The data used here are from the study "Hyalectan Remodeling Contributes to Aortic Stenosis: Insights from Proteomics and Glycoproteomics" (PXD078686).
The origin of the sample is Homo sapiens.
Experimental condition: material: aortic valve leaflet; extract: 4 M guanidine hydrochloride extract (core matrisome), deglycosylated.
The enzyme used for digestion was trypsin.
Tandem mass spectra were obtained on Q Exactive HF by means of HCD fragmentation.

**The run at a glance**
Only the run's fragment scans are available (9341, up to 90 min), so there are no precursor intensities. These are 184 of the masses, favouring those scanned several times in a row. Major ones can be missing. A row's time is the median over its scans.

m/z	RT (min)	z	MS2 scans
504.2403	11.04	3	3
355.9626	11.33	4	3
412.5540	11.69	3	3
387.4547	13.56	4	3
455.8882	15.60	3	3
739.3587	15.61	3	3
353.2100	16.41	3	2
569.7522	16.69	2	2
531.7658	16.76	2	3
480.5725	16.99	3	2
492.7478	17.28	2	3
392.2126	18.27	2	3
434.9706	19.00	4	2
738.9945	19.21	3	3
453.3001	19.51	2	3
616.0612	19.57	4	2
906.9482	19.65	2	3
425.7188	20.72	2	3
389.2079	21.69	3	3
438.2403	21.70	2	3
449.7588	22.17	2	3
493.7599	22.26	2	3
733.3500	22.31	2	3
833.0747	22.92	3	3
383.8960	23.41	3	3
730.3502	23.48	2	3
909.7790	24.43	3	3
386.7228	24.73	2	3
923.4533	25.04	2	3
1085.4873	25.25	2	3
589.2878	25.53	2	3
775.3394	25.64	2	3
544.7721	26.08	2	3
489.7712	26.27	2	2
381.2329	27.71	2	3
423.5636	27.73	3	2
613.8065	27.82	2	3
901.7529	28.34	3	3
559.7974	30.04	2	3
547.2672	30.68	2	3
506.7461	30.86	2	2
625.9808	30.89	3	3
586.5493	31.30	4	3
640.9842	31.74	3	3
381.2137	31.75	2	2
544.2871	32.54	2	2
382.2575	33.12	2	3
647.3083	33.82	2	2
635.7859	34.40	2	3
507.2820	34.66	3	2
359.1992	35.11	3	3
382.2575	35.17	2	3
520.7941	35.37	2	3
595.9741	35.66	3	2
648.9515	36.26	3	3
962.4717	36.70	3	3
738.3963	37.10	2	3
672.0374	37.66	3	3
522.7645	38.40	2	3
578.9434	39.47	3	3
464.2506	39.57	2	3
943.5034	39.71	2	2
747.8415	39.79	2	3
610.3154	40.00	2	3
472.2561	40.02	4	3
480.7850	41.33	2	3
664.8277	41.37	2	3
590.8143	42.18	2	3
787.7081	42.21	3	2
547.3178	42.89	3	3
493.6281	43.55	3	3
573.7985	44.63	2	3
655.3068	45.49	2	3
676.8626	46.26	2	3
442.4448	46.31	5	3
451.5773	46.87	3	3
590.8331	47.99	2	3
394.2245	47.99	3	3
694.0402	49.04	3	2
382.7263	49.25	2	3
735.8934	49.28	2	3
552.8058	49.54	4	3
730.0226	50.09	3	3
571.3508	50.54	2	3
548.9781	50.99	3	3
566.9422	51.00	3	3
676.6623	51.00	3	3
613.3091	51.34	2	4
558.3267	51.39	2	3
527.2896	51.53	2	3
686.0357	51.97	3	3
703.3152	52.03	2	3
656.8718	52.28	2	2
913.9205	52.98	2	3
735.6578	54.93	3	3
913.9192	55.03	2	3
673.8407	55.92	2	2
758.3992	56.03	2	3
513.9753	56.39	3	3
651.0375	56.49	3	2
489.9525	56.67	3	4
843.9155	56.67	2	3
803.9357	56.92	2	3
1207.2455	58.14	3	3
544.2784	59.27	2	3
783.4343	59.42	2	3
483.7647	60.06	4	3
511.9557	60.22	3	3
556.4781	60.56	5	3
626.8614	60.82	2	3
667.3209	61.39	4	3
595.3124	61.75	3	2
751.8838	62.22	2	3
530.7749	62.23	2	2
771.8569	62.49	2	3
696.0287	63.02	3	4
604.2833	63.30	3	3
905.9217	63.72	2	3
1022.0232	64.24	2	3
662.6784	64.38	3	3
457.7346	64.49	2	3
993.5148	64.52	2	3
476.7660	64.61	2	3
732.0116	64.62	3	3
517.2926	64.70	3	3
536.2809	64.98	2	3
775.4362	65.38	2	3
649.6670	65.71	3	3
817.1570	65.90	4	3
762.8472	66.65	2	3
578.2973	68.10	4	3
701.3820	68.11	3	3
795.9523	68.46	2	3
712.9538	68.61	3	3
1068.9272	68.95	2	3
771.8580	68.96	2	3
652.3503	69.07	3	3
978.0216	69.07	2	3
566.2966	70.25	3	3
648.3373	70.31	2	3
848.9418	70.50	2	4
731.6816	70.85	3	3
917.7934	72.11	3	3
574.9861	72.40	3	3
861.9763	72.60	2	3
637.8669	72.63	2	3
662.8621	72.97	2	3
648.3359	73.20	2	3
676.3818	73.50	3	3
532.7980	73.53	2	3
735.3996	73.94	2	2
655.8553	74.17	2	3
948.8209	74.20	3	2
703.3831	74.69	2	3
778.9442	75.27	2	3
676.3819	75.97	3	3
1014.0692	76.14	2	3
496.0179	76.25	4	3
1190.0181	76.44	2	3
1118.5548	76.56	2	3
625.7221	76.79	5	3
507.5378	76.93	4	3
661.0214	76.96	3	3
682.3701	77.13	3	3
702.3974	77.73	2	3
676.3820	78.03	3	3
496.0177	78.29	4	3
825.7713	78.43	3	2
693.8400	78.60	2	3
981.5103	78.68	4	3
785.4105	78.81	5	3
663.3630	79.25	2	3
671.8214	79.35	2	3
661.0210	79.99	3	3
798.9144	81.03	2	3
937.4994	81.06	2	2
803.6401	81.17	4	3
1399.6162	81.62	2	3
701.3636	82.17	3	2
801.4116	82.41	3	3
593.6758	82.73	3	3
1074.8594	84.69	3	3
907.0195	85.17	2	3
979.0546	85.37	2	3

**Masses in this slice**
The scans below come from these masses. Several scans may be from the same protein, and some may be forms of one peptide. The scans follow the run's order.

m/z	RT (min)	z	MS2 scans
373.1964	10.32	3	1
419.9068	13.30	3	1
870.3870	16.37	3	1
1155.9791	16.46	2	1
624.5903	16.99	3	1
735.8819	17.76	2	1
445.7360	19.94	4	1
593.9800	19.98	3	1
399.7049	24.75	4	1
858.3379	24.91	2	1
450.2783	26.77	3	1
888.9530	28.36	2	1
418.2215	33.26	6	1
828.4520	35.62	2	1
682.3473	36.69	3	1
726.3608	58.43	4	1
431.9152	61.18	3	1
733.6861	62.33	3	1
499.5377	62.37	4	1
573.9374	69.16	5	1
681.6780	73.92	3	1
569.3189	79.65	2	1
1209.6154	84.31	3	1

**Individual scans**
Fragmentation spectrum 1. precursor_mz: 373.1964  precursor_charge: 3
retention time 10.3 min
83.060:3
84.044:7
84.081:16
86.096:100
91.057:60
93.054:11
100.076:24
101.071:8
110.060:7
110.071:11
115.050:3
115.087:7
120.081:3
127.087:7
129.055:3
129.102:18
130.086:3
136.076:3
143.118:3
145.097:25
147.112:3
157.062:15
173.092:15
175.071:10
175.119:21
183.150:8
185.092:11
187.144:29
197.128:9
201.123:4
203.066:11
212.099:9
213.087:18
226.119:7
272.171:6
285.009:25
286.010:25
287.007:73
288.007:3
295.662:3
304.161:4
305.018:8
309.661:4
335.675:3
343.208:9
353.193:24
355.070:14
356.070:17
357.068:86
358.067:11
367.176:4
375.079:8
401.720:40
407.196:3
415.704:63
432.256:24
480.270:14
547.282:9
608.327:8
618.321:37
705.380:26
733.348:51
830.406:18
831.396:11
Peptide call: SDLPPQHAPR
Assignment confidence: high
Protein: Fibronectin type III domain-containing protein 1 (FNDC1, Q4ZHG4)
Fragment ions:
ion	m/z
L/I immonium	86.096
y7++	401.720
y6+	705.380
y6++	353.193
y1+	175.119
y4+	480.270
b2+	203.066
H immonium	110.071
a2+	175.071
y3+	343.208
Q immonium	101.071
y5+	608.327
Q-NH3 immonium	84.044
y2+	272.171

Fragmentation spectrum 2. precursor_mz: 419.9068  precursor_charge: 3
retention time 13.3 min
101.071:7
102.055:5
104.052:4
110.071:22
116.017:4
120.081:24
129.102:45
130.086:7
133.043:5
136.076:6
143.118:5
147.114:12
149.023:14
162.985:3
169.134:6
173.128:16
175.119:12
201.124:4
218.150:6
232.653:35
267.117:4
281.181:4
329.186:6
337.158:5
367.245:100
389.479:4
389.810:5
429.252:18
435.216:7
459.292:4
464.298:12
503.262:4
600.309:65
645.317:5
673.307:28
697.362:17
Peptide call: RPLPPPPGSSPR
Assignment confidence: high
Protein: Fibronectin type III domain-containing protein 1 (FNDC1, Q4ZHG4)
Fragment ions:
ion	m/z
b3+	367.245
y6+	600.309
b4++	232.653
y7+	697.362
y1+	175.119
b4+	464.298
y5+	503.262
b5++	281.181

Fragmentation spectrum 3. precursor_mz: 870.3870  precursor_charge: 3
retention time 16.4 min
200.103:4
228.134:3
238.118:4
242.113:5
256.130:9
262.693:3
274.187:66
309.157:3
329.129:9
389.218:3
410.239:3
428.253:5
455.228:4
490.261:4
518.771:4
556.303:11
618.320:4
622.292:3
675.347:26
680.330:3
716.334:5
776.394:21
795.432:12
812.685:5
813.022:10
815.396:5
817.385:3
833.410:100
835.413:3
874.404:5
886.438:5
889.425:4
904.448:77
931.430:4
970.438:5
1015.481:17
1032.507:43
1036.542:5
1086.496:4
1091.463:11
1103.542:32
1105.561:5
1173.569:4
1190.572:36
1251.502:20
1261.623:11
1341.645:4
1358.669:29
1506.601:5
Peptide call: GLKEQC(cam)TGGC(cam)C(cam)PASAQAGTGQTDVR
Assignment confidence: high
Protein: Tenascin-X (TNXB, P22105)
Fragment ions:
ion	m/z
y8+	833.410
y9+	904.448
y2+	274.187
y10+	1032.507
y12+	1190.572
y11+	1103.542
y14+	1358.669
y6+	675.347
y7+	776.394
b11+	1251.502
y10-NH3+	1015.481
b5+	556.303
y13+	1261.623
b10+	1091.463
int C(cam)PA	329.129
int PAS	256.130
y9-H2O+	886.438
b6+	716.334
b8+	874.404
b4+	428.253
y8-H2O+	815.396
b14+	1506.601
y4+	490.261
int PAS-H2O	238.118
b9+	931.430
y14-NH3+	1341.645
int AQ	200.103
y12-NH3+	1173.569
y5+	618.320
int PASAQ	455.228
b7+	817.385
y3+	389.218
b4-H2O+	410.239

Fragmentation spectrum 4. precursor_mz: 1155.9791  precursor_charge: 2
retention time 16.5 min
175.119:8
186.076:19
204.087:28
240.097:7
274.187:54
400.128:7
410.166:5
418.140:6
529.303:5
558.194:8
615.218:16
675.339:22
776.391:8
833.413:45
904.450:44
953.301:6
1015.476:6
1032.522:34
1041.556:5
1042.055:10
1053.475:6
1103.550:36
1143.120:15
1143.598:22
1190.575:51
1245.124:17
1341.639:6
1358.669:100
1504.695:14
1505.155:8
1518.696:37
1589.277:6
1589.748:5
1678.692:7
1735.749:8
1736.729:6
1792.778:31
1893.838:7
Relative to scan 3, this peptide measures about 298.20 Da lighter. Recurring here: scan 3's y6+, y7+, y8+, y9+, y10+, y11+, y12+ and y14+. Shifted by that mass: that scan's b6+ to 418.140 (b3+ here), b11+ to 953.301 (b8+ here).
Peptide call: EQC(cam)TGGC(cam)C(cam)PASAQAGTGQTDVR
Assignment confidence: high
Protein: Tenascin-X (TNXB, P22105)
Fragment ions:
ion	m/z
y14+	1358.669
y2+	274.187
y12+	1190.575
y8+	833.413
y9+	904.450
y15+	1518.696
y11+	1103.550
y10+	1032.522
y18+	1792.778
y6+	675.339
b6-H2O+	615.218
y1+	175.119
y17+	1735.749
b5-H2O+	558.194
y7+	776.391
b2-H2O+	240.097
y19+	1893.838
b3-H2O+	400.128
b3+	418.140
b8+	953.301
y14-NH3+	1341.639
y10-NH3+	1015.476

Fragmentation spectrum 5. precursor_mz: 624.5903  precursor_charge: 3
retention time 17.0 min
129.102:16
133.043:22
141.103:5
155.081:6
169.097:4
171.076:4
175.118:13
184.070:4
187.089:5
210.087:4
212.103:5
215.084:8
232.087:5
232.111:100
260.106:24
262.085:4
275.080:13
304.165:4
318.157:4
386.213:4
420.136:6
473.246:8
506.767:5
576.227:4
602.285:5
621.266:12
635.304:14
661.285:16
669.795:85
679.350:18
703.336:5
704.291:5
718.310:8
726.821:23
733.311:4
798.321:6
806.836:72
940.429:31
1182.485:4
Peptide call: C(cam)VC(cam)NPGFTGEDC(cam)GSRR
Assignment confidence: fairly high
Protein: Tenascin-X (TNXB, P22105)
Fragment ions:
ion	m/z
a2+	232.111
y12++	669.795
y14++	806.836
b2+	260.106
y13++	726.821
a1+	133.043
y12-NH3++	661.285
y5+	635.304
y1+	175.118
int C(cam)N	275.080
y11++	621.266
y13-NH3++	718.310
y14-NH3++	798.321
b3+	420.136
int PG	155.081
int NP	212.103
y6-NH3+	733.311
y5++	318.157

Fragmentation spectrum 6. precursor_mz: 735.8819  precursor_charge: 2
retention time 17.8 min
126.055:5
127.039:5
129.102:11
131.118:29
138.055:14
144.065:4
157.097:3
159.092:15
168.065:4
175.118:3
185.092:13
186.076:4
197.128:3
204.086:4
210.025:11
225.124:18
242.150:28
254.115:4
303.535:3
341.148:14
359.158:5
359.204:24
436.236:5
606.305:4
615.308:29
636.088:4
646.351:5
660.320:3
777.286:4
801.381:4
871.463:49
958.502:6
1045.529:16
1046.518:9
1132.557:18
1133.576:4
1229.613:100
Peptide call: LQPSSSPQSTVPSR
Assignment confidence: high
Protein: Fibronectin type III domain-containing protein 1 (FNDC1, Q4ZHG4)
Fragment ions:
ion	m/z
y12+	1229.613
y8+	871.463
y12++	615.308
b2+	242.150
y3+	359.204
b2-NH3+	225.124
y11+	1132.557
y10+	1045.529
int PS	185.092
y9+	958.502
y6+	646.351
int PSSS	359.158
y8++	436.236
y12-H2O++	606.305
y1+	175.118
int PS-CO	157.097
int VP	197.128

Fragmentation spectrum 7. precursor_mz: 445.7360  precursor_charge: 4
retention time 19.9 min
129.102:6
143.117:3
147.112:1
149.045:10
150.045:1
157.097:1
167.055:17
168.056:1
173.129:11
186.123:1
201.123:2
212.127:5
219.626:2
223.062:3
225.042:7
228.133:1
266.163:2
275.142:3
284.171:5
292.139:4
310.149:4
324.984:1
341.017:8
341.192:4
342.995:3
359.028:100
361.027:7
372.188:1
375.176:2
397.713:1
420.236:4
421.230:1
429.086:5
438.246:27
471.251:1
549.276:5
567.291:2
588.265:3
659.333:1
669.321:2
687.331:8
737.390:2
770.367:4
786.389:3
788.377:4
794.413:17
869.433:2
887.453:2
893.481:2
Peptide call: VGGKESEVTVGGLEPGHK
Assignment confidence: high
Protein: Tenascin-X (TNXB, P22105)
Fragment ions:
ion	m/z
y4+	438.246
y8+	794.413
b7+	687.331
a2+	129.102
y2+	284.171
y5-H2O+	549.276
y4-H2O+	420.236
int PGH	292.139
y3+	341.192
y5-H2O++	275.142
b8+	786.389
y7+	737.390
y5+	567.291
b9-H2O+	869.433
b7-H2O+	669.321
b9+	887.453
y4++	219.626
y9+	893.481
b2+	157.097
int GGL	228.133
y1+	147.112
a7+	659.333
int GGKE	372.188
y8++	397.713
b5+	471.251
a3+	186.123

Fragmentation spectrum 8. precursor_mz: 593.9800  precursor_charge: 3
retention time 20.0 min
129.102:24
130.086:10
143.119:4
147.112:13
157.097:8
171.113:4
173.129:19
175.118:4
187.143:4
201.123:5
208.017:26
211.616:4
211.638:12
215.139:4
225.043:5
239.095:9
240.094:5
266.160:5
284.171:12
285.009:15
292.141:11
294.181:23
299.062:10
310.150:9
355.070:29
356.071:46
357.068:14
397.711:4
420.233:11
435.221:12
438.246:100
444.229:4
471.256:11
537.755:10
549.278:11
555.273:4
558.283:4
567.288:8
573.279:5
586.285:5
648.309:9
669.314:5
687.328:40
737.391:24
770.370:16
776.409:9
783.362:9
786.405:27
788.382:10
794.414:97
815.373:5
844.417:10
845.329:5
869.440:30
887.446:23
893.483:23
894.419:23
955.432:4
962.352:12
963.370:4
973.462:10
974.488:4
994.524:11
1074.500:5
The same neutral mass as scan 7, in a different charge state and at about the same time. The peaks in common include that scan's y1+, y2+, y4+, y5+, y7+, y8+, y8++ and y9+.
Peptide call: VGGKESEVTVGGLEPGHK
Assignment confidence: high
Protein: Tenascin-X (TNXB, P22105)
Fragment ions:
ion	m/z
y4+	438.246
y8+	794.414
b7+	687.328
b9-H2O+	869.440
b8+	786.405
a2+	129.102
y7+	737.391
y9+	893.483
b9+	887.446
int VT-CO	173.129
y1+	147.112
y2+	284.171
b9-H2O++	435.221
int PGH	292.141
y10+	994.524
b5+	471.256
y4-H2O+	420.233
y5-H2O+	549.278
y1-NH3+	130.086
y8-H2O+	776.409
y5+	567.288
b2+	157.097
int VT	201.123
y2-H2O+	266.160
b7-H2O+	669.314
int GL-CO	143.119
int GL	171.113
b6+	558.283
y8++	397.711
b9++	444.229

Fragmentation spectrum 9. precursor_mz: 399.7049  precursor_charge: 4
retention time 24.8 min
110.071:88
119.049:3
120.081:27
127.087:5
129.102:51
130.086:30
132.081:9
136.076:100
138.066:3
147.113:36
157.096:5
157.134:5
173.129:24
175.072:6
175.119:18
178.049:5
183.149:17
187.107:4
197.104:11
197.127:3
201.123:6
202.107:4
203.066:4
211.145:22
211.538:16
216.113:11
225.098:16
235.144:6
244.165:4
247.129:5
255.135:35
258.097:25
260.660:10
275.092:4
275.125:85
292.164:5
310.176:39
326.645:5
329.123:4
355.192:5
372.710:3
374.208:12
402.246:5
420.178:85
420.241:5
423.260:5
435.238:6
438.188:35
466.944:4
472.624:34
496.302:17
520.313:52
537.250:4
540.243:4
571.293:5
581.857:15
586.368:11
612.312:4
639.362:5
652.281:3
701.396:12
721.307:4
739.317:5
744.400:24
Peptide call: HHYVDSISHPLYK
Assignment confidence: high
Protein: Norrin (NDP, Q00604)
Fragment ions:
ion	m/z
Y immonium	136.076
H immonium	110.071
b2+	275.125
b3-H2O+	420.178
y4+	520.313
y1-H2O+	129.102
y2+	310.176
y1+	147.113
b3+	438.188
y1-NH3+	130.086
int SI-CO	173.129
y6+	744.400
int PL	211.145
int PL-CO	183.149
int SH	225.098
int PLY	374.208
int SH-CO	197.104
y4++	260.660
int SI	201.123
int DS-CO	175.072
int ISHP	435.238
y3+	423.260
b5++	326.645
b6+	739.317
a2+	247.129
y10-NH3++	571.293
y2-H2O+	292.164
y7-H2O++	420.241
int DS	203.066
b6-H2O+	721.307
b2++	138.066
b5+	652.281
y6++	372.710

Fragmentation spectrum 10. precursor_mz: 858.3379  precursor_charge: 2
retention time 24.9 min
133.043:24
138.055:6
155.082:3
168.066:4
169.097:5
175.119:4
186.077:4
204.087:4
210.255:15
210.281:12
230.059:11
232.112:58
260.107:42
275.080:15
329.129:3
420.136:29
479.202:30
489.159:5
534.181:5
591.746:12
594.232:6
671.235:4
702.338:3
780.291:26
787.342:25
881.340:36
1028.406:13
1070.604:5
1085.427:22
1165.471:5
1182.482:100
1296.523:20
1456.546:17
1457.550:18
Against scan 5, this peptide measures about 156.09 Da lighter. Recurring here: that scan's b2+, b3+ and y1+. Moved by the same mass, divided by the ion's charge: scan 5's y12++ to 591.746 (y11++ here).
Peptide call: C(cam)VC(cam)NPGFTGEDC(cam)GSR
Assignment confidence: fairly high
Protein: Tenascin-X (TNXB, P22105)
Fragment ions:
ion	m/z
y11+	1182.482
a2+	232.112
b2+	260.107
y8+	881.340
y4+	479.202
b3+	420.136
y7+	780.291
a1+	133.043
y10+	1085.427
y12+	1296.523
y13+ 13C	1457.550
y13+	1456.546
int C(cam)N	275.080
y9+	1028.406
y11++	591.746
y5+	594.232
b4+	534.181
y1+	175.119
b6-NH3+	671.235
int PG	155.082

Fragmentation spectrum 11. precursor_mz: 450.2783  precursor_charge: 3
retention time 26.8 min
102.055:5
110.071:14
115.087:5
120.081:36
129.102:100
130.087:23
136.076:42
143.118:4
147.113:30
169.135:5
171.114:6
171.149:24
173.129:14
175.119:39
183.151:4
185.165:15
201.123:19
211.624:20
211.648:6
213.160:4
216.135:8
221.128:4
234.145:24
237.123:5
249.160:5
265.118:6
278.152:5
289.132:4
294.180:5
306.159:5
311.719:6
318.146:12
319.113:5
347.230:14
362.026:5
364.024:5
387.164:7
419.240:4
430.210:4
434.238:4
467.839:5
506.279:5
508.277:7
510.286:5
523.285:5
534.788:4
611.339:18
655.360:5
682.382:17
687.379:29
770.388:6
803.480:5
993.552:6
Peptide call: KVKPTLATYLSK
Assignment confidence: high
Protein: Secreted frizzled-related protein 4 (SFRP4, Q6FHJ7)
Fragment ions:
ion	m/z
y1-H2O+	129.102
Y immonium	136.076
y1+	147.113
y2+	234.145
y1-NH3+	130.087
y5+	611.339
y6+	682.382
y3+	347.230
y2-H2O+	216.135
y9+	993.552
y4+	510.286

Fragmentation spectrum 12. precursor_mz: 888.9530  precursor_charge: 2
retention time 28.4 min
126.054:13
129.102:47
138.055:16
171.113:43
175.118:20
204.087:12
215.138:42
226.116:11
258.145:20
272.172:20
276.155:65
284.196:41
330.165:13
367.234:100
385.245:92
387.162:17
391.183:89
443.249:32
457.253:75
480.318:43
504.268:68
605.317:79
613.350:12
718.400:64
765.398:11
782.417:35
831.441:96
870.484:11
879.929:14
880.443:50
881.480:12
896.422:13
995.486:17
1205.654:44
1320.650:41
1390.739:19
Peptide call: DRDGQPQVVPVEGPQR
Assignment confidence: fairly high
Protein: Tenascin-X (TNXB, P22105)
Fragment ions:
ion	m/z
y15++	831.441
y4+	457.253
precursor-NH3++	880.443
y11+	1205.654
b12+	1320.650
y7+	782.417
y1+	175.118
y13+	1390.739
b9+	995.486
b3+	387.162
b8+	896.422
y8+	881.480
y7-NH3+	765.398

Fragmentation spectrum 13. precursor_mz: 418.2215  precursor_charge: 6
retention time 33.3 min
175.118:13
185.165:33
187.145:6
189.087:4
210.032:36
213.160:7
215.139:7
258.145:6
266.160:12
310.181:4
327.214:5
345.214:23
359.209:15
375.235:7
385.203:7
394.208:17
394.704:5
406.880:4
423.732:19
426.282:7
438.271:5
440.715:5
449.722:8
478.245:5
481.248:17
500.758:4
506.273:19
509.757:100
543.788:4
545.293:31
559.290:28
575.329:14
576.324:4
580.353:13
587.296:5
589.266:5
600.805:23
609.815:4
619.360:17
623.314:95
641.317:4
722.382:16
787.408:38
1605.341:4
Peptide call: AVRVPGHEDGVTISGLEPDHKYK
Assignment confidence: high
Protein: Tenascin-X (TNXB, P22105)
Fragment ions:
ion	m/z
b10++	509.757
y6+	787.408
b11++	559.290
b12-H2O++	600.805
y8-H2O++	506.273
b8++	423.732
b9++	481.248
y6++	394.208
b7++	359.209
y4+	575.329
b6+	580.353
int HK	266.160
y7-H2O++	449.722
y6-H2O++	385.203
int TI	215.139
b4+	426.282
int GVT	258.145
int TI-CO	187.145
b3+	327.214
y3+	438.271
y10++	587.296
b12+++	406.880
y9++	543.788
b10-H2O++	500.758
b12++	609.815

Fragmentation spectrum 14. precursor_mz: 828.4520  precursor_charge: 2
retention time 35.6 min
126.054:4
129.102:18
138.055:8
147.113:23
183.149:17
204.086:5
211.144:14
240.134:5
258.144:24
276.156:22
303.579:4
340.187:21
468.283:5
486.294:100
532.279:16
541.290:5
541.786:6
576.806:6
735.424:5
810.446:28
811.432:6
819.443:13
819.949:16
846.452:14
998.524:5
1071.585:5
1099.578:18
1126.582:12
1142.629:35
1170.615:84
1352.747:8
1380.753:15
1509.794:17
Peptide call: RLGPISADSTTAPLEK
Assignment confidence: fairly high
Protein: Tenascin-X (TNXB, P22105)
Fragment ions:
ion	m/z
y4+	486.294
b12+	1170.615
b8+	810.446
y2-H2O+	258.144
y1+	147.113
y2+	276.156
int PLE	340.187
b11+	1099.578
y1-H2O+	129.102
int PI-CO	183.149
b15+	1509.794
precursor-NH3++	819.949
b14+	1380.753
y8+	846.452
int PI	211.144
precursor-H2O++	819.443
a14+	1352.747
b12-H2O++	576.806
b11-H2O++ 13C	541.786
y4-H2O+	468.283
a11+	1071.585
b11-H2O++	541.290
b10+	998.524

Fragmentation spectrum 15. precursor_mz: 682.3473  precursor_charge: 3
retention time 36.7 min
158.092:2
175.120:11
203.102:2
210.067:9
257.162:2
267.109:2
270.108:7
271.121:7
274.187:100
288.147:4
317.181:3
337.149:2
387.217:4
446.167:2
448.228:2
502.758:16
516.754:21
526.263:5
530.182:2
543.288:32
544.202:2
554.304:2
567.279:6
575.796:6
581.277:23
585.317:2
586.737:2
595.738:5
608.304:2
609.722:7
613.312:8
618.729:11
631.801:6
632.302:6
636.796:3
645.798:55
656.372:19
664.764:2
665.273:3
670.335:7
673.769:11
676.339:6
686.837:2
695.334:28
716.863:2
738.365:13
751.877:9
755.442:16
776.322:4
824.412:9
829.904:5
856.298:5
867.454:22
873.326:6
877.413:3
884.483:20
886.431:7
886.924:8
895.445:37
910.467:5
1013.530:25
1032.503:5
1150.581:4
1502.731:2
Peptide call: MRVPEGPGAHEEVLPGDVR
Assignment confidence: high
Protein: Tenascin-X (TNXB, P22105)
Fragment ions:
ion	m/z
y2+	274.187
b12++	645.798
b9+	895.445
y5+	543.288
b13++	695.334
y9+	1013.530
b11++	581.277
y8-NH3+	867.454
b10++	516.754
y8+	884.483
y6+	656.372
y7+	755.442
y1+	175.120
b8+	824.412
b14++	751.877
b5+	613.312
b2-NH3+	271.121
b6+	670.335
int PGD	270.108
b17++	886.431
y10-NH3++	567.279
precursor-H2O+++	676.339
y10++	575.796
y16++	829.904
y5-NH3+	526.263
b10+	1032.503
y10+	1150.581
b2+	288.147
b3+	387.217
b12-H2O++	636.796
b17-H2O++	877.413
b9++	448.228
b14+	1502.731
int HE	267.109
y1-NH3+	158.092
a5+	585.317
y14++	716.863
y2-NH3+	257.162

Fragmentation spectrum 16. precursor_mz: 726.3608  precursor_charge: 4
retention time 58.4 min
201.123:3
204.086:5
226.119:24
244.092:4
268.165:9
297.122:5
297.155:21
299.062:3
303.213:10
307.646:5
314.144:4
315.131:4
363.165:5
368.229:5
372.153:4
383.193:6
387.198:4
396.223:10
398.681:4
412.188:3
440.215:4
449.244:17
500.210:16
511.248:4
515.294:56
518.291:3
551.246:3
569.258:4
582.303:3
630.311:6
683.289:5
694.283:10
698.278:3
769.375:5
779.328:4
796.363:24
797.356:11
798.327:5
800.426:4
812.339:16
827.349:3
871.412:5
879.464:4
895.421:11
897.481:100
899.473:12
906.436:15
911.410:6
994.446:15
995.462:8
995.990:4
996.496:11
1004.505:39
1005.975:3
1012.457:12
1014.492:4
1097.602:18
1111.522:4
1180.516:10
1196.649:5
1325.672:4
Peptide call: DAQGQPQAVPVAGDENEVTVPGLDPDRK
Assignment confidence: fairly high
Protein: Tenascin-X (TNXB, P22105)
Fragment ions:
ion	m/z
y8+	897.481
y4+	515.294
y19++	1004.505
b8+	796.363
int QP	226.119
int PQA	297.155
y10+	1097.602
y8++	449.244
b5+	500.210
y17++	906.436
b9+	895.421
y2+	303.213
int PQAV	396.223
int AVP	268.165
int PGLD	383.193
y5+	630.311
b3-H2O+	297.122
y11+	1196.649
int EN	244.092
b3+	315.131
b8-NH3+	779.328
y19-NH3++	995.990
int PVAGDE	569.258
int QGQ	314.144
int PVAGD	440.215
b4+	372.153
y7+	800.426
y8-H2O+	879.464
int VT	201.123

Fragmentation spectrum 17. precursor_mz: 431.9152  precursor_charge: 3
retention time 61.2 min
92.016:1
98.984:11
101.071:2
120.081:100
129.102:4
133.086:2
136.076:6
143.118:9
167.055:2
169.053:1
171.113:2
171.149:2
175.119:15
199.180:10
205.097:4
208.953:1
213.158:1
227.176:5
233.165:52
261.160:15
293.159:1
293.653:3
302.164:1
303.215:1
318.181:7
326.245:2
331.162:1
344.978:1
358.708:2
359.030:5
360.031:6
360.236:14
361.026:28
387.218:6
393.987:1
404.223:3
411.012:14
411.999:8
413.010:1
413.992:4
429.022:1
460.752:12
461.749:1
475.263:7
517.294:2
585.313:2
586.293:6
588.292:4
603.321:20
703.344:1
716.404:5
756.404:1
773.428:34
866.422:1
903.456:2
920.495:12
Peptide call: FLLFGIQDGKR
Assignment confidence: high
Protein: Tenascin-X (TNXB, P22105)
Fragment ions:
ion	m/z
F immonium	120.081
a2+	233.165
y7+	773.428
y5+	603.321
b2+	261.160
y1+	175.119
y3+	360.236
y8+	920.495
y8++	460.752
int LL-CO	199.180
int GI-CO	143.118
y4+	475.263
int LFG	318.181
y7++	387.218
y5-NH3+	586.293
int LL	227.176
y6+	716.404
int FG	205.097
y5-NH3++	293.653
int GI	171.113
y6++	358.708
Q immonium	101.071
y9++	517.294
y5-H2O+	585.313
y5++	302.164
y7-NH3+	756.404
y2+	303.215
y5-H2O++	293.159

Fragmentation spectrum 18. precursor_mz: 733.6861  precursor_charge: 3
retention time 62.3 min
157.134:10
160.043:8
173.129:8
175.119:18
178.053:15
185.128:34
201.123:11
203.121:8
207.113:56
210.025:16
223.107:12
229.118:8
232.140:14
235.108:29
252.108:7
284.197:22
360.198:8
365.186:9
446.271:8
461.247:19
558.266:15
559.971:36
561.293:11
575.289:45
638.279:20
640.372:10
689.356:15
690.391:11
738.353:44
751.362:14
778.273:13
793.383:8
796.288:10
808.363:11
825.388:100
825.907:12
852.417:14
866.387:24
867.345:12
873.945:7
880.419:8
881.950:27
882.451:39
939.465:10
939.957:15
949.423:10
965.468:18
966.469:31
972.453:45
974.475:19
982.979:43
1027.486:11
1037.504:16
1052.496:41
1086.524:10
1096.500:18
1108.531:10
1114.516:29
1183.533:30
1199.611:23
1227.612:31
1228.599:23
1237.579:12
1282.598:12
Peptide call: AYSDLSRAYSLFSYNTQGR
Assignment confidence: high
Protein: Serum amyloid P-component (APCS, P02743)
Fragment ions:
ion	m/z
y7+	825.388
a2+	207.113
y5+	575.289
y8+	972.453
y6+	738.353
y17++	982.979
y15++ 13C	882.451
b11+	1227.612
b10+	1114.516
b2+	235.108
y15++	881.950
a11+	1199.611
y4+	461.247
b10-H2O+	1096.500
y1+	175.119
y5-NH3+	558.266
y2+	232.140
b9+	1027.486
y7-NH3+	808.363
int LS	201.123
y16++	939.465
a10+	1086.524
y3+	360.198
int LS-CO	173.129
int DL	229.118
b7+	793.383

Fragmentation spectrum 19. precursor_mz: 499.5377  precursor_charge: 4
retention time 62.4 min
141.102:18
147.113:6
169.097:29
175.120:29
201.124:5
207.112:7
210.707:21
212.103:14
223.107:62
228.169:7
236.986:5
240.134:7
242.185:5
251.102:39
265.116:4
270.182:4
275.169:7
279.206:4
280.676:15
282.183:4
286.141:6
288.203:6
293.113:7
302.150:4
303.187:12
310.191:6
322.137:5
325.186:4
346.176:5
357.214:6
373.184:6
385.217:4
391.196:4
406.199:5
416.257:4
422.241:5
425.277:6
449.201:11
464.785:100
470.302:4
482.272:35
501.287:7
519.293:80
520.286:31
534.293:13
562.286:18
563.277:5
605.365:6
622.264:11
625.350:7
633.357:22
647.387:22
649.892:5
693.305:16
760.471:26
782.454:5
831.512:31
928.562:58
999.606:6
Peptide call: VKEYILSYAPALKPFGAK
Assignment confidence: high
Protein: Fibronectin type III domain-containing protein 1 (FNDC1, Q4ZHG4)
Fragment ions:
ion	m/z
y9++	464.785
y5+	519.293
int SY-CO	223.107
y9+	928.562
int SY	251.102
y8+	831.512
int AP	169.097
y7+	760.471
b5+	633.357
y6+	647.387
int AP-CO	141.102
b9++	534.293
int APA	240.134
b2+	228.169
int EY	293.113
y3+	275.169
y12++	625.350
y1+	147.113
y10+	999.606
b3+	357.214
a5+	605.365
y9+++	310.191
int LK	242.185
int SYA	322.137
y4+	422.241
int EYI	406.199
y2-NH3+	201.124
int PAL	282.183
int EY-CO	265.116
int PFG	302.150
y8++	416.257

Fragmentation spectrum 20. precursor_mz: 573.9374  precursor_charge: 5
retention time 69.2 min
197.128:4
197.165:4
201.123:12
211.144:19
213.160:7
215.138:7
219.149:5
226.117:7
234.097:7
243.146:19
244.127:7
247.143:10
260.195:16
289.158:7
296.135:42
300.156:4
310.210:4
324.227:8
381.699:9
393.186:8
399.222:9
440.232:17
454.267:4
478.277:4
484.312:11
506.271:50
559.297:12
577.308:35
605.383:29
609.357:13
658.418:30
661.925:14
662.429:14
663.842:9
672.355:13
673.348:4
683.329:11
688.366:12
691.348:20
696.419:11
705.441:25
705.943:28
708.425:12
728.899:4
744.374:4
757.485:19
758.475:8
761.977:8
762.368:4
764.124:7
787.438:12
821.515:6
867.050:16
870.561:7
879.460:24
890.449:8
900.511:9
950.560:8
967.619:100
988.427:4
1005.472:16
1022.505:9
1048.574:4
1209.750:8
Peptide call: HGTPLANAQDKPILSLGGKPLVGLEVIK
Assignment confidence: high
Protein: Fibronectin type III domain-containing protein 1 (FNDC1, Q4ZHG4)
Fragment ions:
ion	m/z
y9+	967.619
b5+	506.271
b3+	296.135
b6+	577.308
y6+	658.418
y12++	605.383
y14++ 13C	705.943
y14++	705.441
b7+	691.348
int PL	211.144
int GGK	243.146
y7+	757.485
y17++	867.050
b10+	1005.472
y2+	260.195
y13++ 13C	662.429
y13++	661.925
b13++	672.355
int PLVGLE	609.357
b6-H2O+	559.297
int LS	201.123
y9++	484.312
int VGLE	399.222
b13-NH3++	663.842
b8++	381.699
b9+	890.449
y15++	761.977
b4+	393.186
y12+	1209.750
int PIL	324.227
b6++	289.158
y8+	870.561
int LV	213.160
int DK	244.127
a5+	478.277
b8-H2O+	744.374
b7-H2O+	673.348
b14++	728.899
int GLE	300.156
int PLV	310.210
int DKPI	454.267

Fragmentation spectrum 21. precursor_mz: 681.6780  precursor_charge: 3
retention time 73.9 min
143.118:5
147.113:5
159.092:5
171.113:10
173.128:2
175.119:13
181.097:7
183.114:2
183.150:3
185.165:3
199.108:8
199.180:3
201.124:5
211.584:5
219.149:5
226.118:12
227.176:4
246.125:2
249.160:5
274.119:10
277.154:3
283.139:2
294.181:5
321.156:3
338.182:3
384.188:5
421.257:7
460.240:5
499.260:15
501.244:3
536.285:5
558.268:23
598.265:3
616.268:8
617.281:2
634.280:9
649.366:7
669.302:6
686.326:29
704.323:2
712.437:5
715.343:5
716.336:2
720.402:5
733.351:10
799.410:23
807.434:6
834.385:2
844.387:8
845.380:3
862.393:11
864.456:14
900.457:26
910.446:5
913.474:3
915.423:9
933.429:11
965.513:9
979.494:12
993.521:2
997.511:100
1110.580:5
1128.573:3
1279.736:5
Peptide call: TGPQSYVEALPTIQGYYR
Assignment confidence: high
Protein: Fibronectin type III domain-containing protein 1 (FNDC1, Q4ZHG4)
Fragment ions:
ion	m/z
y8+	997.511
y5+	686.326
y7+	900.457
y6+	799.410
y4+	558.268
y8++	499.260
y1+	175.119
y8-H2O+	979.494
int PQ	226.118
b8+	862.393
b9+	933.429
b7+	733.351
int PT-CO	171.113
b9-H2O+	915.423
b6+	634.280
int PT	199.108
b6-H2O+	616.268
b8-H2O+	844.387
int PT-H2O	181.097
y5-NH3+	669.302
b7-H2O+	715.343
b4+	384.188
y2+	338.182
y2-NH3+	321.156
y3+	501.244
int GPQ	283.139
int PQSYVE	704.323

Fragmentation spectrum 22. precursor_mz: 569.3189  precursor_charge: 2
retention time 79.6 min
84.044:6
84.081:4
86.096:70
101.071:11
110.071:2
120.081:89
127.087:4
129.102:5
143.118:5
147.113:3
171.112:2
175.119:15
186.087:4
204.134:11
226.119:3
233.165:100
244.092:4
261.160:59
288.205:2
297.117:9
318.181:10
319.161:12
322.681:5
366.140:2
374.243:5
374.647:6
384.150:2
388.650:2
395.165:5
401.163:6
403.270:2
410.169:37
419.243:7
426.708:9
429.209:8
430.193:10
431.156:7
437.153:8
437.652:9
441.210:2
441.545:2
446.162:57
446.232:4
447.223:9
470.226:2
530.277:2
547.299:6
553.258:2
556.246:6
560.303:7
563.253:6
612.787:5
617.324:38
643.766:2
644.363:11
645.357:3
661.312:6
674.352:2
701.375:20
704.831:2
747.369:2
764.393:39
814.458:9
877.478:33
Relative to scan 17, this peptide measures about 156.10 Da lighter. The peaks in common include scan 17's b2+. Shifted by that mass: scan 17's y2+ to 147.113 (y1+ here), y3+ to 204.134 (y2+ here), y4+ to 319.161 (y3+ here), y5+ to 447.223 (y4+ here), y6+ to 560.303 (y5+ here).
Peptide call: FLLFGIQDGK
Assignment confidence: high
Protein: Tenascin-X (TNXB, P22105)
Fragment ions:
ion	m/z
a2+	233.165
F immonium	120.081
L/I immonium	86.096
b2+	261.160
y7+	764.393
y6+	617.324
y8+	877.478
y3+	319.161
y2+	204.134
Q immonium	101.071
y4-NH3+	430.193
int LFG	318.181
y4+	447.223
y4-H2O+	429.209
y5+	560.303
Q-NH3 immonium	84.044
y1-H2O+	129.102
int GI-CO	143.118
b3+	374.243
int QD	244.092
K-NH3 immonium	84.081
y1+	147.113
int GI	171.112
y7-NH3+	747.369

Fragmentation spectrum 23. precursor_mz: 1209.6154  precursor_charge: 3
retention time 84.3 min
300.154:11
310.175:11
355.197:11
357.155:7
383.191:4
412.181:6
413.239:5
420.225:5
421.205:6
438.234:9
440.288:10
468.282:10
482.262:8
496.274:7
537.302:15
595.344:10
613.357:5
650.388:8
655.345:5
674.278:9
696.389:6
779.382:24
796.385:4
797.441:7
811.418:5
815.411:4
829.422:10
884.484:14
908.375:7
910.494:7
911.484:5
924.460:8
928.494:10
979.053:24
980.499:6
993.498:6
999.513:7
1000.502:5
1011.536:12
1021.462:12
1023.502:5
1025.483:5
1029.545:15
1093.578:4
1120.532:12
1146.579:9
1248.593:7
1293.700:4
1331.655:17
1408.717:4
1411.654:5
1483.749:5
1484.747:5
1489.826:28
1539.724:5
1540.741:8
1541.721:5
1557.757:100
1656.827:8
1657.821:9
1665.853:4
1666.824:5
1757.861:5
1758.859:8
Peptide call: LGELTVTDVTPNSVGLSWTVPEGQFDSFIVQYK
Assignment confidence: high
Protein: Tenascin-X (TNXB, P22105)
Fragment ions:
ion	m/z
y13+	1557.757
y13++	779.382
y11+	1331.655
b10+	1029.545
y4+	537.302
y7+	884.484
b10-H2O+	1011.536
b3+	300.154
y2+	310.175
b6-H2O+	595.344
b9+	928.494
b8+	829.422
y14+ 13C	1657.821
y3+	438.234
int PEGQFD	674.278
y9+	1146.579
y13-NH3+	1540.741
y15+ 13C	1758.859
y14+	1656.827
y5+	650.388
b9-H2O+	910.494
y8+	999.513
b5-H2O+	496.274
y3-NH3+	421.205
int PEGQ	412.181
b7-H2O+	696.389
b8-H2O+	811.418
y15+	1757.861
b4+	413.239
y3-H2O+	420.225
b6+	613.357
b15+ 13C	1484.747
b15+	1483.749
b17-H2O+	1665.853
int VPEG	383.191
b14-H2O+	1408.717

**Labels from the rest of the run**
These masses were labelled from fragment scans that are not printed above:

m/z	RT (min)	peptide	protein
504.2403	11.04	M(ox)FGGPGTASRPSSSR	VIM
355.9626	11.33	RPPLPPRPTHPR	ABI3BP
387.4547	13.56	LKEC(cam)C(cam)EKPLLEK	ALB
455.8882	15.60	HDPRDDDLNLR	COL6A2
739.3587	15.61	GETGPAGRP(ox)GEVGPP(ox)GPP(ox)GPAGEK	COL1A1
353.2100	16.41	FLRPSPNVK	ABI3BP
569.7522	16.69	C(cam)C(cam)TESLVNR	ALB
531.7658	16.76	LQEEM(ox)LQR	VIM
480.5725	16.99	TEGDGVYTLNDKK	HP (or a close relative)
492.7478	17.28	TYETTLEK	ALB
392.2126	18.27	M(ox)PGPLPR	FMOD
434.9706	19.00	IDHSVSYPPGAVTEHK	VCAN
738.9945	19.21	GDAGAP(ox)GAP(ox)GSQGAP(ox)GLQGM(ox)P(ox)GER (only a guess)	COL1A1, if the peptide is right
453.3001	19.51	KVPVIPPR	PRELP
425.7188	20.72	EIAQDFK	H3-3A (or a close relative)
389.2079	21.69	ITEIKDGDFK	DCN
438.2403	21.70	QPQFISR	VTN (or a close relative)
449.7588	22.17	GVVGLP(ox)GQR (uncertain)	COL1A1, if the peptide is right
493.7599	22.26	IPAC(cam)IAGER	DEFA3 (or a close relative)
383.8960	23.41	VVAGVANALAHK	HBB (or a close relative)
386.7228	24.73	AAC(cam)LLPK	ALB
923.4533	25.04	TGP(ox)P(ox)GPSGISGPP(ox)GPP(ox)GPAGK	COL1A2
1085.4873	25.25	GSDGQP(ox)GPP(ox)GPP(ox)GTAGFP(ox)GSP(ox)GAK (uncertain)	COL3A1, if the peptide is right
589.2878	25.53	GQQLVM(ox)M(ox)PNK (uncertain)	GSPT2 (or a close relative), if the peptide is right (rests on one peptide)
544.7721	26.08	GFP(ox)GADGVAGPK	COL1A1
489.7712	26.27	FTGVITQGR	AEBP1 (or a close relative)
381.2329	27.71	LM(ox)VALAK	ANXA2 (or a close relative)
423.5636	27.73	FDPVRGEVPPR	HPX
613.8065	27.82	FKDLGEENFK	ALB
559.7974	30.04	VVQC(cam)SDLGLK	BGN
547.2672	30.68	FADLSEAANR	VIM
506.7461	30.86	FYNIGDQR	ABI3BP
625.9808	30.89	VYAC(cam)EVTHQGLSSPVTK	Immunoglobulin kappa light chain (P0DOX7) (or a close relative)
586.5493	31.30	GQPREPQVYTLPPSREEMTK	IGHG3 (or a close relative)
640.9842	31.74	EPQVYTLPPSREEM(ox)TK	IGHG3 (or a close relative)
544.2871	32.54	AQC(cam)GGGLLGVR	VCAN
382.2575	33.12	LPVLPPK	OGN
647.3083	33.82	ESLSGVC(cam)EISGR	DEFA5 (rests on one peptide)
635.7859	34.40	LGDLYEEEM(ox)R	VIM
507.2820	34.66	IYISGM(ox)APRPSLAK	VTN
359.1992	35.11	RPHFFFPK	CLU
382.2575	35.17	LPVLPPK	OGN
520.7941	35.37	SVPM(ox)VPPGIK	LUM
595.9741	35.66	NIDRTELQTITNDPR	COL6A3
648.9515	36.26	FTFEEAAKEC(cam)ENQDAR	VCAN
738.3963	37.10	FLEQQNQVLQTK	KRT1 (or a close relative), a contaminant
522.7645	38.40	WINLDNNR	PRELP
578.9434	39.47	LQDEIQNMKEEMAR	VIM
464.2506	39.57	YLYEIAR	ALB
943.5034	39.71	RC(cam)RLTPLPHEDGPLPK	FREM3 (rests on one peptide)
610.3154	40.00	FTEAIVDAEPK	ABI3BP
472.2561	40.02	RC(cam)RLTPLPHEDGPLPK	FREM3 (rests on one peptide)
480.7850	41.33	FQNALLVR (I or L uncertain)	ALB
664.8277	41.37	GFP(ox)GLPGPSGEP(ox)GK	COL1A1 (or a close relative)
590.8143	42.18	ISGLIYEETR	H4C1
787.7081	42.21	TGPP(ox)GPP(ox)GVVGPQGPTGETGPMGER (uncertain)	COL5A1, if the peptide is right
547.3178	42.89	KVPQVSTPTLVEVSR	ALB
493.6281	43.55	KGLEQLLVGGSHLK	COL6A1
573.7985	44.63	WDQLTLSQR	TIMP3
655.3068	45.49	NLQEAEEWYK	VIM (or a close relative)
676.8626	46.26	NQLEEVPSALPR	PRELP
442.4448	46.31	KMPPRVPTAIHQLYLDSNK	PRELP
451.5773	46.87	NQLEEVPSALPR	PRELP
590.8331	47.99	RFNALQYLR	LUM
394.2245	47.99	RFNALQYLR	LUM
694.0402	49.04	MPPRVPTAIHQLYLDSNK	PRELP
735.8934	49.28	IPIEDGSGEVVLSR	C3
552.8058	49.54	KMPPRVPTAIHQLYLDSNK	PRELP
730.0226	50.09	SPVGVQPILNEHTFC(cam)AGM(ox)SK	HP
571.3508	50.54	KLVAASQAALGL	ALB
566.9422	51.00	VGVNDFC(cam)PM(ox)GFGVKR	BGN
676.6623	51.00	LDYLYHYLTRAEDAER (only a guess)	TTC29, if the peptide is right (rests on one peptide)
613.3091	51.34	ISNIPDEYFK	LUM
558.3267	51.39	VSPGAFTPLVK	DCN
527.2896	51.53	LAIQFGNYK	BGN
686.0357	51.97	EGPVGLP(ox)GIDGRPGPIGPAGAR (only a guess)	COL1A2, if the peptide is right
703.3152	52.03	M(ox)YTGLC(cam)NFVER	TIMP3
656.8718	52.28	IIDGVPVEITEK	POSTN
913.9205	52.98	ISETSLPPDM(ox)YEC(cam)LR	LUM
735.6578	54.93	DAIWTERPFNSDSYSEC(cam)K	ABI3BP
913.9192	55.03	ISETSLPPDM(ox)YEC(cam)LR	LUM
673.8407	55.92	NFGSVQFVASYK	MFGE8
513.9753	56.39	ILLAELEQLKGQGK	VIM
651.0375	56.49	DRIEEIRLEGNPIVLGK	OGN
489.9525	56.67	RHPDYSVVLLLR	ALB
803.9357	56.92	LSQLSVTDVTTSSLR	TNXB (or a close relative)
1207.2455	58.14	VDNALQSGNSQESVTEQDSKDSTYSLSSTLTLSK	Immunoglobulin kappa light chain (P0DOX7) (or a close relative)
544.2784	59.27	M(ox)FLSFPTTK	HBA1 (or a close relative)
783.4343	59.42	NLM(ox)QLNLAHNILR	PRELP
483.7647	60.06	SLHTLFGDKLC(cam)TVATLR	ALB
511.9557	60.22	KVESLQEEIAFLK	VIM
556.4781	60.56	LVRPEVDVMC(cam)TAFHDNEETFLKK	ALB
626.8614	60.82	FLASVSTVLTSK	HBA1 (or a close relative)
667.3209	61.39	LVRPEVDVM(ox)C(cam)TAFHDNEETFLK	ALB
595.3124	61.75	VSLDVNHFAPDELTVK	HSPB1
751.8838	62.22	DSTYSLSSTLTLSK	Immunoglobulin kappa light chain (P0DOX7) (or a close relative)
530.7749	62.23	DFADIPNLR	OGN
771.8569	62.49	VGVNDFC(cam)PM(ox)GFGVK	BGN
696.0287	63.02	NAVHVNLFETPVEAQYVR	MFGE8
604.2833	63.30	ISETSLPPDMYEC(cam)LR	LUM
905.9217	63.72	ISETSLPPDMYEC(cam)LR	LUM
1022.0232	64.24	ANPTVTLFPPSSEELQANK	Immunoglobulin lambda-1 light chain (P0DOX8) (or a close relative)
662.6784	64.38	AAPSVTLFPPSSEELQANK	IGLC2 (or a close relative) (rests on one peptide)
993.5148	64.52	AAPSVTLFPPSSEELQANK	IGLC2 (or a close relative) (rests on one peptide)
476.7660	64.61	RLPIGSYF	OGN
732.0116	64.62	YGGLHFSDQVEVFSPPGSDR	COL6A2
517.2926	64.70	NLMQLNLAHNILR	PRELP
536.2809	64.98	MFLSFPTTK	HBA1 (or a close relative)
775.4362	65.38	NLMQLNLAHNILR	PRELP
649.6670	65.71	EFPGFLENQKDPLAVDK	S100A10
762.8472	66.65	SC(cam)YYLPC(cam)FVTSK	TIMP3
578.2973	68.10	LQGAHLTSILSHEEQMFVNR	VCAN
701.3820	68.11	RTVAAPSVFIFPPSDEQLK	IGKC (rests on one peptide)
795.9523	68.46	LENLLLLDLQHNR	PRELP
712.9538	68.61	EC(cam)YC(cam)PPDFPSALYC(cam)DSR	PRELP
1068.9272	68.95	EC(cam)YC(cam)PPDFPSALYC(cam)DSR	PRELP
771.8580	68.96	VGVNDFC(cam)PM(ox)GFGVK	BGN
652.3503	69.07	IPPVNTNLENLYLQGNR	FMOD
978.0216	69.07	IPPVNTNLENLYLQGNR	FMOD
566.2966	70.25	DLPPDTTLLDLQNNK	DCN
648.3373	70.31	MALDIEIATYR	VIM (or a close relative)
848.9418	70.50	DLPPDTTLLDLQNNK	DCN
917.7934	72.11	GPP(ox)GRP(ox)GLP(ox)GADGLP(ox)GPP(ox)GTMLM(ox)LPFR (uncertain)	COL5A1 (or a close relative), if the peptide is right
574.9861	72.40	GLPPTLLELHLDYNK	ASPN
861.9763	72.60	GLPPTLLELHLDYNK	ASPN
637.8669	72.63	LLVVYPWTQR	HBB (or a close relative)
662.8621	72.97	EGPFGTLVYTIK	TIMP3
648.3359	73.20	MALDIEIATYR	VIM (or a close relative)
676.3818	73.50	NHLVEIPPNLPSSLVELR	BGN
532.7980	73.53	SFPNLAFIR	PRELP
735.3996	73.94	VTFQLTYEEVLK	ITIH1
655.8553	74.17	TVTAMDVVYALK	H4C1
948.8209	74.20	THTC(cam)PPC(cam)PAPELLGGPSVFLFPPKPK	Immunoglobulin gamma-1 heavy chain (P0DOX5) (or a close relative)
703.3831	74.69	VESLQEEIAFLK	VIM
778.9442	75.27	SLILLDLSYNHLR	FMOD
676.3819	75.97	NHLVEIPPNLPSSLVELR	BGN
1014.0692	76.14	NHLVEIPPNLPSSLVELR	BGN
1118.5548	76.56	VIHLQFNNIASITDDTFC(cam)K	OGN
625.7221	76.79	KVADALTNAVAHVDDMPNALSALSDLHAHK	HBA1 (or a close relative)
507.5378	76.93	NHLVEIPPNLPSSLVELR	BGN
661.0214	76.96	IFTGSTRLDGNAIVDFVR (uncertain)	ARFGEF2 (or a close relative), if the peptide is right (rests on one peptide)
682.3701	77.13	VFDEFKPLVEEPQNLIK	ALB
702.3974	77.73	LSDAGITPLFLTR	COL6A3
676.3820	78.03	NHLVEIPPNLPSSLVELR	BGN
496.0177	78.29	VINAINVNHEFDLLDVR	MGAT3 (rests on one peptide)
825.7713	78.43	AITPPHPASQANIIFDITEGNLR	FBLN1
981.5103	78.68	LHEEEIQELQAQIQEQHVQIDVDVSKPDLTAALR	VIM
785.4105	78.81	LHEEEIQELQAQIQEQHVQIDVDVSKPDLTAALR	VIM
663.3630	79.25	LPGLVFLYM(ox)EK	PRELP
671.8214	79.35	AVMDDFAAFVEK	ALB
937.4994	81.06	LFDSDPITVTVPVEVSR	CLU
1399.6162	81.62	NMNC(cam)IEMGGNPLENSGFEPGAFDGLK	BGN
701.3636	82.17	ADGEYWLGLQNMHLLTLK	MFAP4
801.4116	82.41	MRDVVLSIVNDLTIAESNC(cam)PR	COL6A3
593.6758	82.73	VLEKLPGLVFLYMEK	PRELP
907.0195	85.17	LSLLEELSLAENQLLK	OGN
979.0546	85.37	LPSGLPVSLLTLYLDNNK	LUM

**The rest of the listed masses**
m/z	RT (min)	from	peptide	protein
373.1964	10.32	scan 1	SDLPPQHAPR	FNDC1
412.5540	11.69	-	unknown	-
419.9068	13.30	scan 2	RPLPPPPGSSPR	FNDC1
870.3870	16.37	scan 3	GLKEQC(cam)TGGC(cam)C(cam)PASAQAGTGQTDVR	TNXB
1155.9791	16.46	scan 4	EQC(cam)TGGC(cam)C(cam)PASAQAGTGQTDVR	TNXB
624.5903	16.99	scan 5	C(cam)VC(cam)NPGFTGEDC(cam)GSRR	TNXB
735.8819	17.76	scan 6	LQPSSSPQSTVPSR	FNDC1
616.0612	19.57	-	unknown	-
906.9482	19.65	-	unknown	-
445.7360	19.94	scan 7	VGGKESEVTVGGLEPGHK	TNXB
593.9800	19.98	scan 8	VGGKESEVTVGGLEPGHK	TNXB
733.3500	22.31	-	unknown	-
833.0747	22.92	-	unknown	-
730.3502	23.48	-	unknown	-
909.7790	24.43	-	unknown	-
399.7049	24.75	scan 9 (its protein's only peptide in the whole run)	HHYVDSISHPLYK	NDP (rests on one peptide)
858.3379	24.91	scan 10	C(cam)VC(cam)NPGFTGEDC(cam)GSR	TNXB
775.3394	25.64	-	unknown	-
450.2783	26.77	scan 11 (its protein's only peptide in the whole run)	KVKPTLATYLSK	SFRP4 (rests on one peptide)
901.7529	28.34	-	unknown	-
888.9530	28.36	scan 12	DRDGQPQVVPVEGPQR	TNXB
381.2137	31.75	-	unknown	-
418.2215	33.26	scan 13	AVRVPGHEDGVTISGLEPDHKYK	TNXB
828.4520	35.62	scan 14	RLGPISADSTTAPLEK	TNXB
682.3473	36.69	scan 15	MRVPEGPGAHEEVLPGDVR	TNXB
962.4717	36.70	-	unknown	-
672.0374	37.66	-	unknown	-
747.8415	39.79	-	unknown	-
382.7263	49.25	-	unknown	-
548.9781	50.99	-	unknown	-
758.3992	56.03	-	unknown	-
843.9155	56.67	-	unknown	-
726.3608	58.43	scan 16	DAQGQPQAVPVAGDENEVTVPGLDPDRK	TNXB
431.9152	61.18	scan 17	FLLFGIQDGKR	TNXB
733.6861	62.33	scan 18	AYSDLSRAYSLFSYNTQGR	APCS
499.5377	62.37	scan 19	VKEYILSYAPALKPFGAK	FNDC1
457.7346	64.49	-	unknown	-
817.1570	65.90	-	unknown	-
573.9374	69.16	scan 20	HGTPLANAQDKPILSLGGKPLVGLEVIK	FNDC1
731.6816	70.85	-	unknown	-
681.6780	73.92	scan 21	TGPQSYVEALPTIQGYYR	FNDC1
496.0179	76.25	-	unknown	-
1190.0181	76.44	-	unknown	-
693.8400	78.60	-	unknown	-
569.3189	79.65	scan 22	FLLFGIQDGK	TNXB
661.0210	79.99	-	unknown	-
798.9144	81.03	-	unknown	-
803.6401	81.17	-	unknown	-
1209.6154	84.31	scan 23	LGELTVTDVTPNSVGLSWTVPEGQFDSFIVQYK	TNXB
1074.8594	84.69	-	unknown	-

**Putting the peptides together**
- Scans 1, 2, 6, 19, 20 and 21: 6 peptides of Fibronectin type III domain-containing protein 1 (FNDC1, Q4ZHG4). These scans cover residues 392-409, 843-856, 1242-1253, 1414-1441, 1651-1660 and 1843-1860 of its 1894 residues.
- Scans 3, 4, 5, 7, 8, 10, 12, 13, 14, 15, 16, 17, 22 and 23: 13 peptides of Tenascin-X (TNXB, P22105). These scans cover residues 116-140, 512-527, 995-1013, 1098-1113, 1297-1324, 1418-1435, 1477-1509, 1643-1653, 2237-2259 and 3431-3446 of its 4244 residues.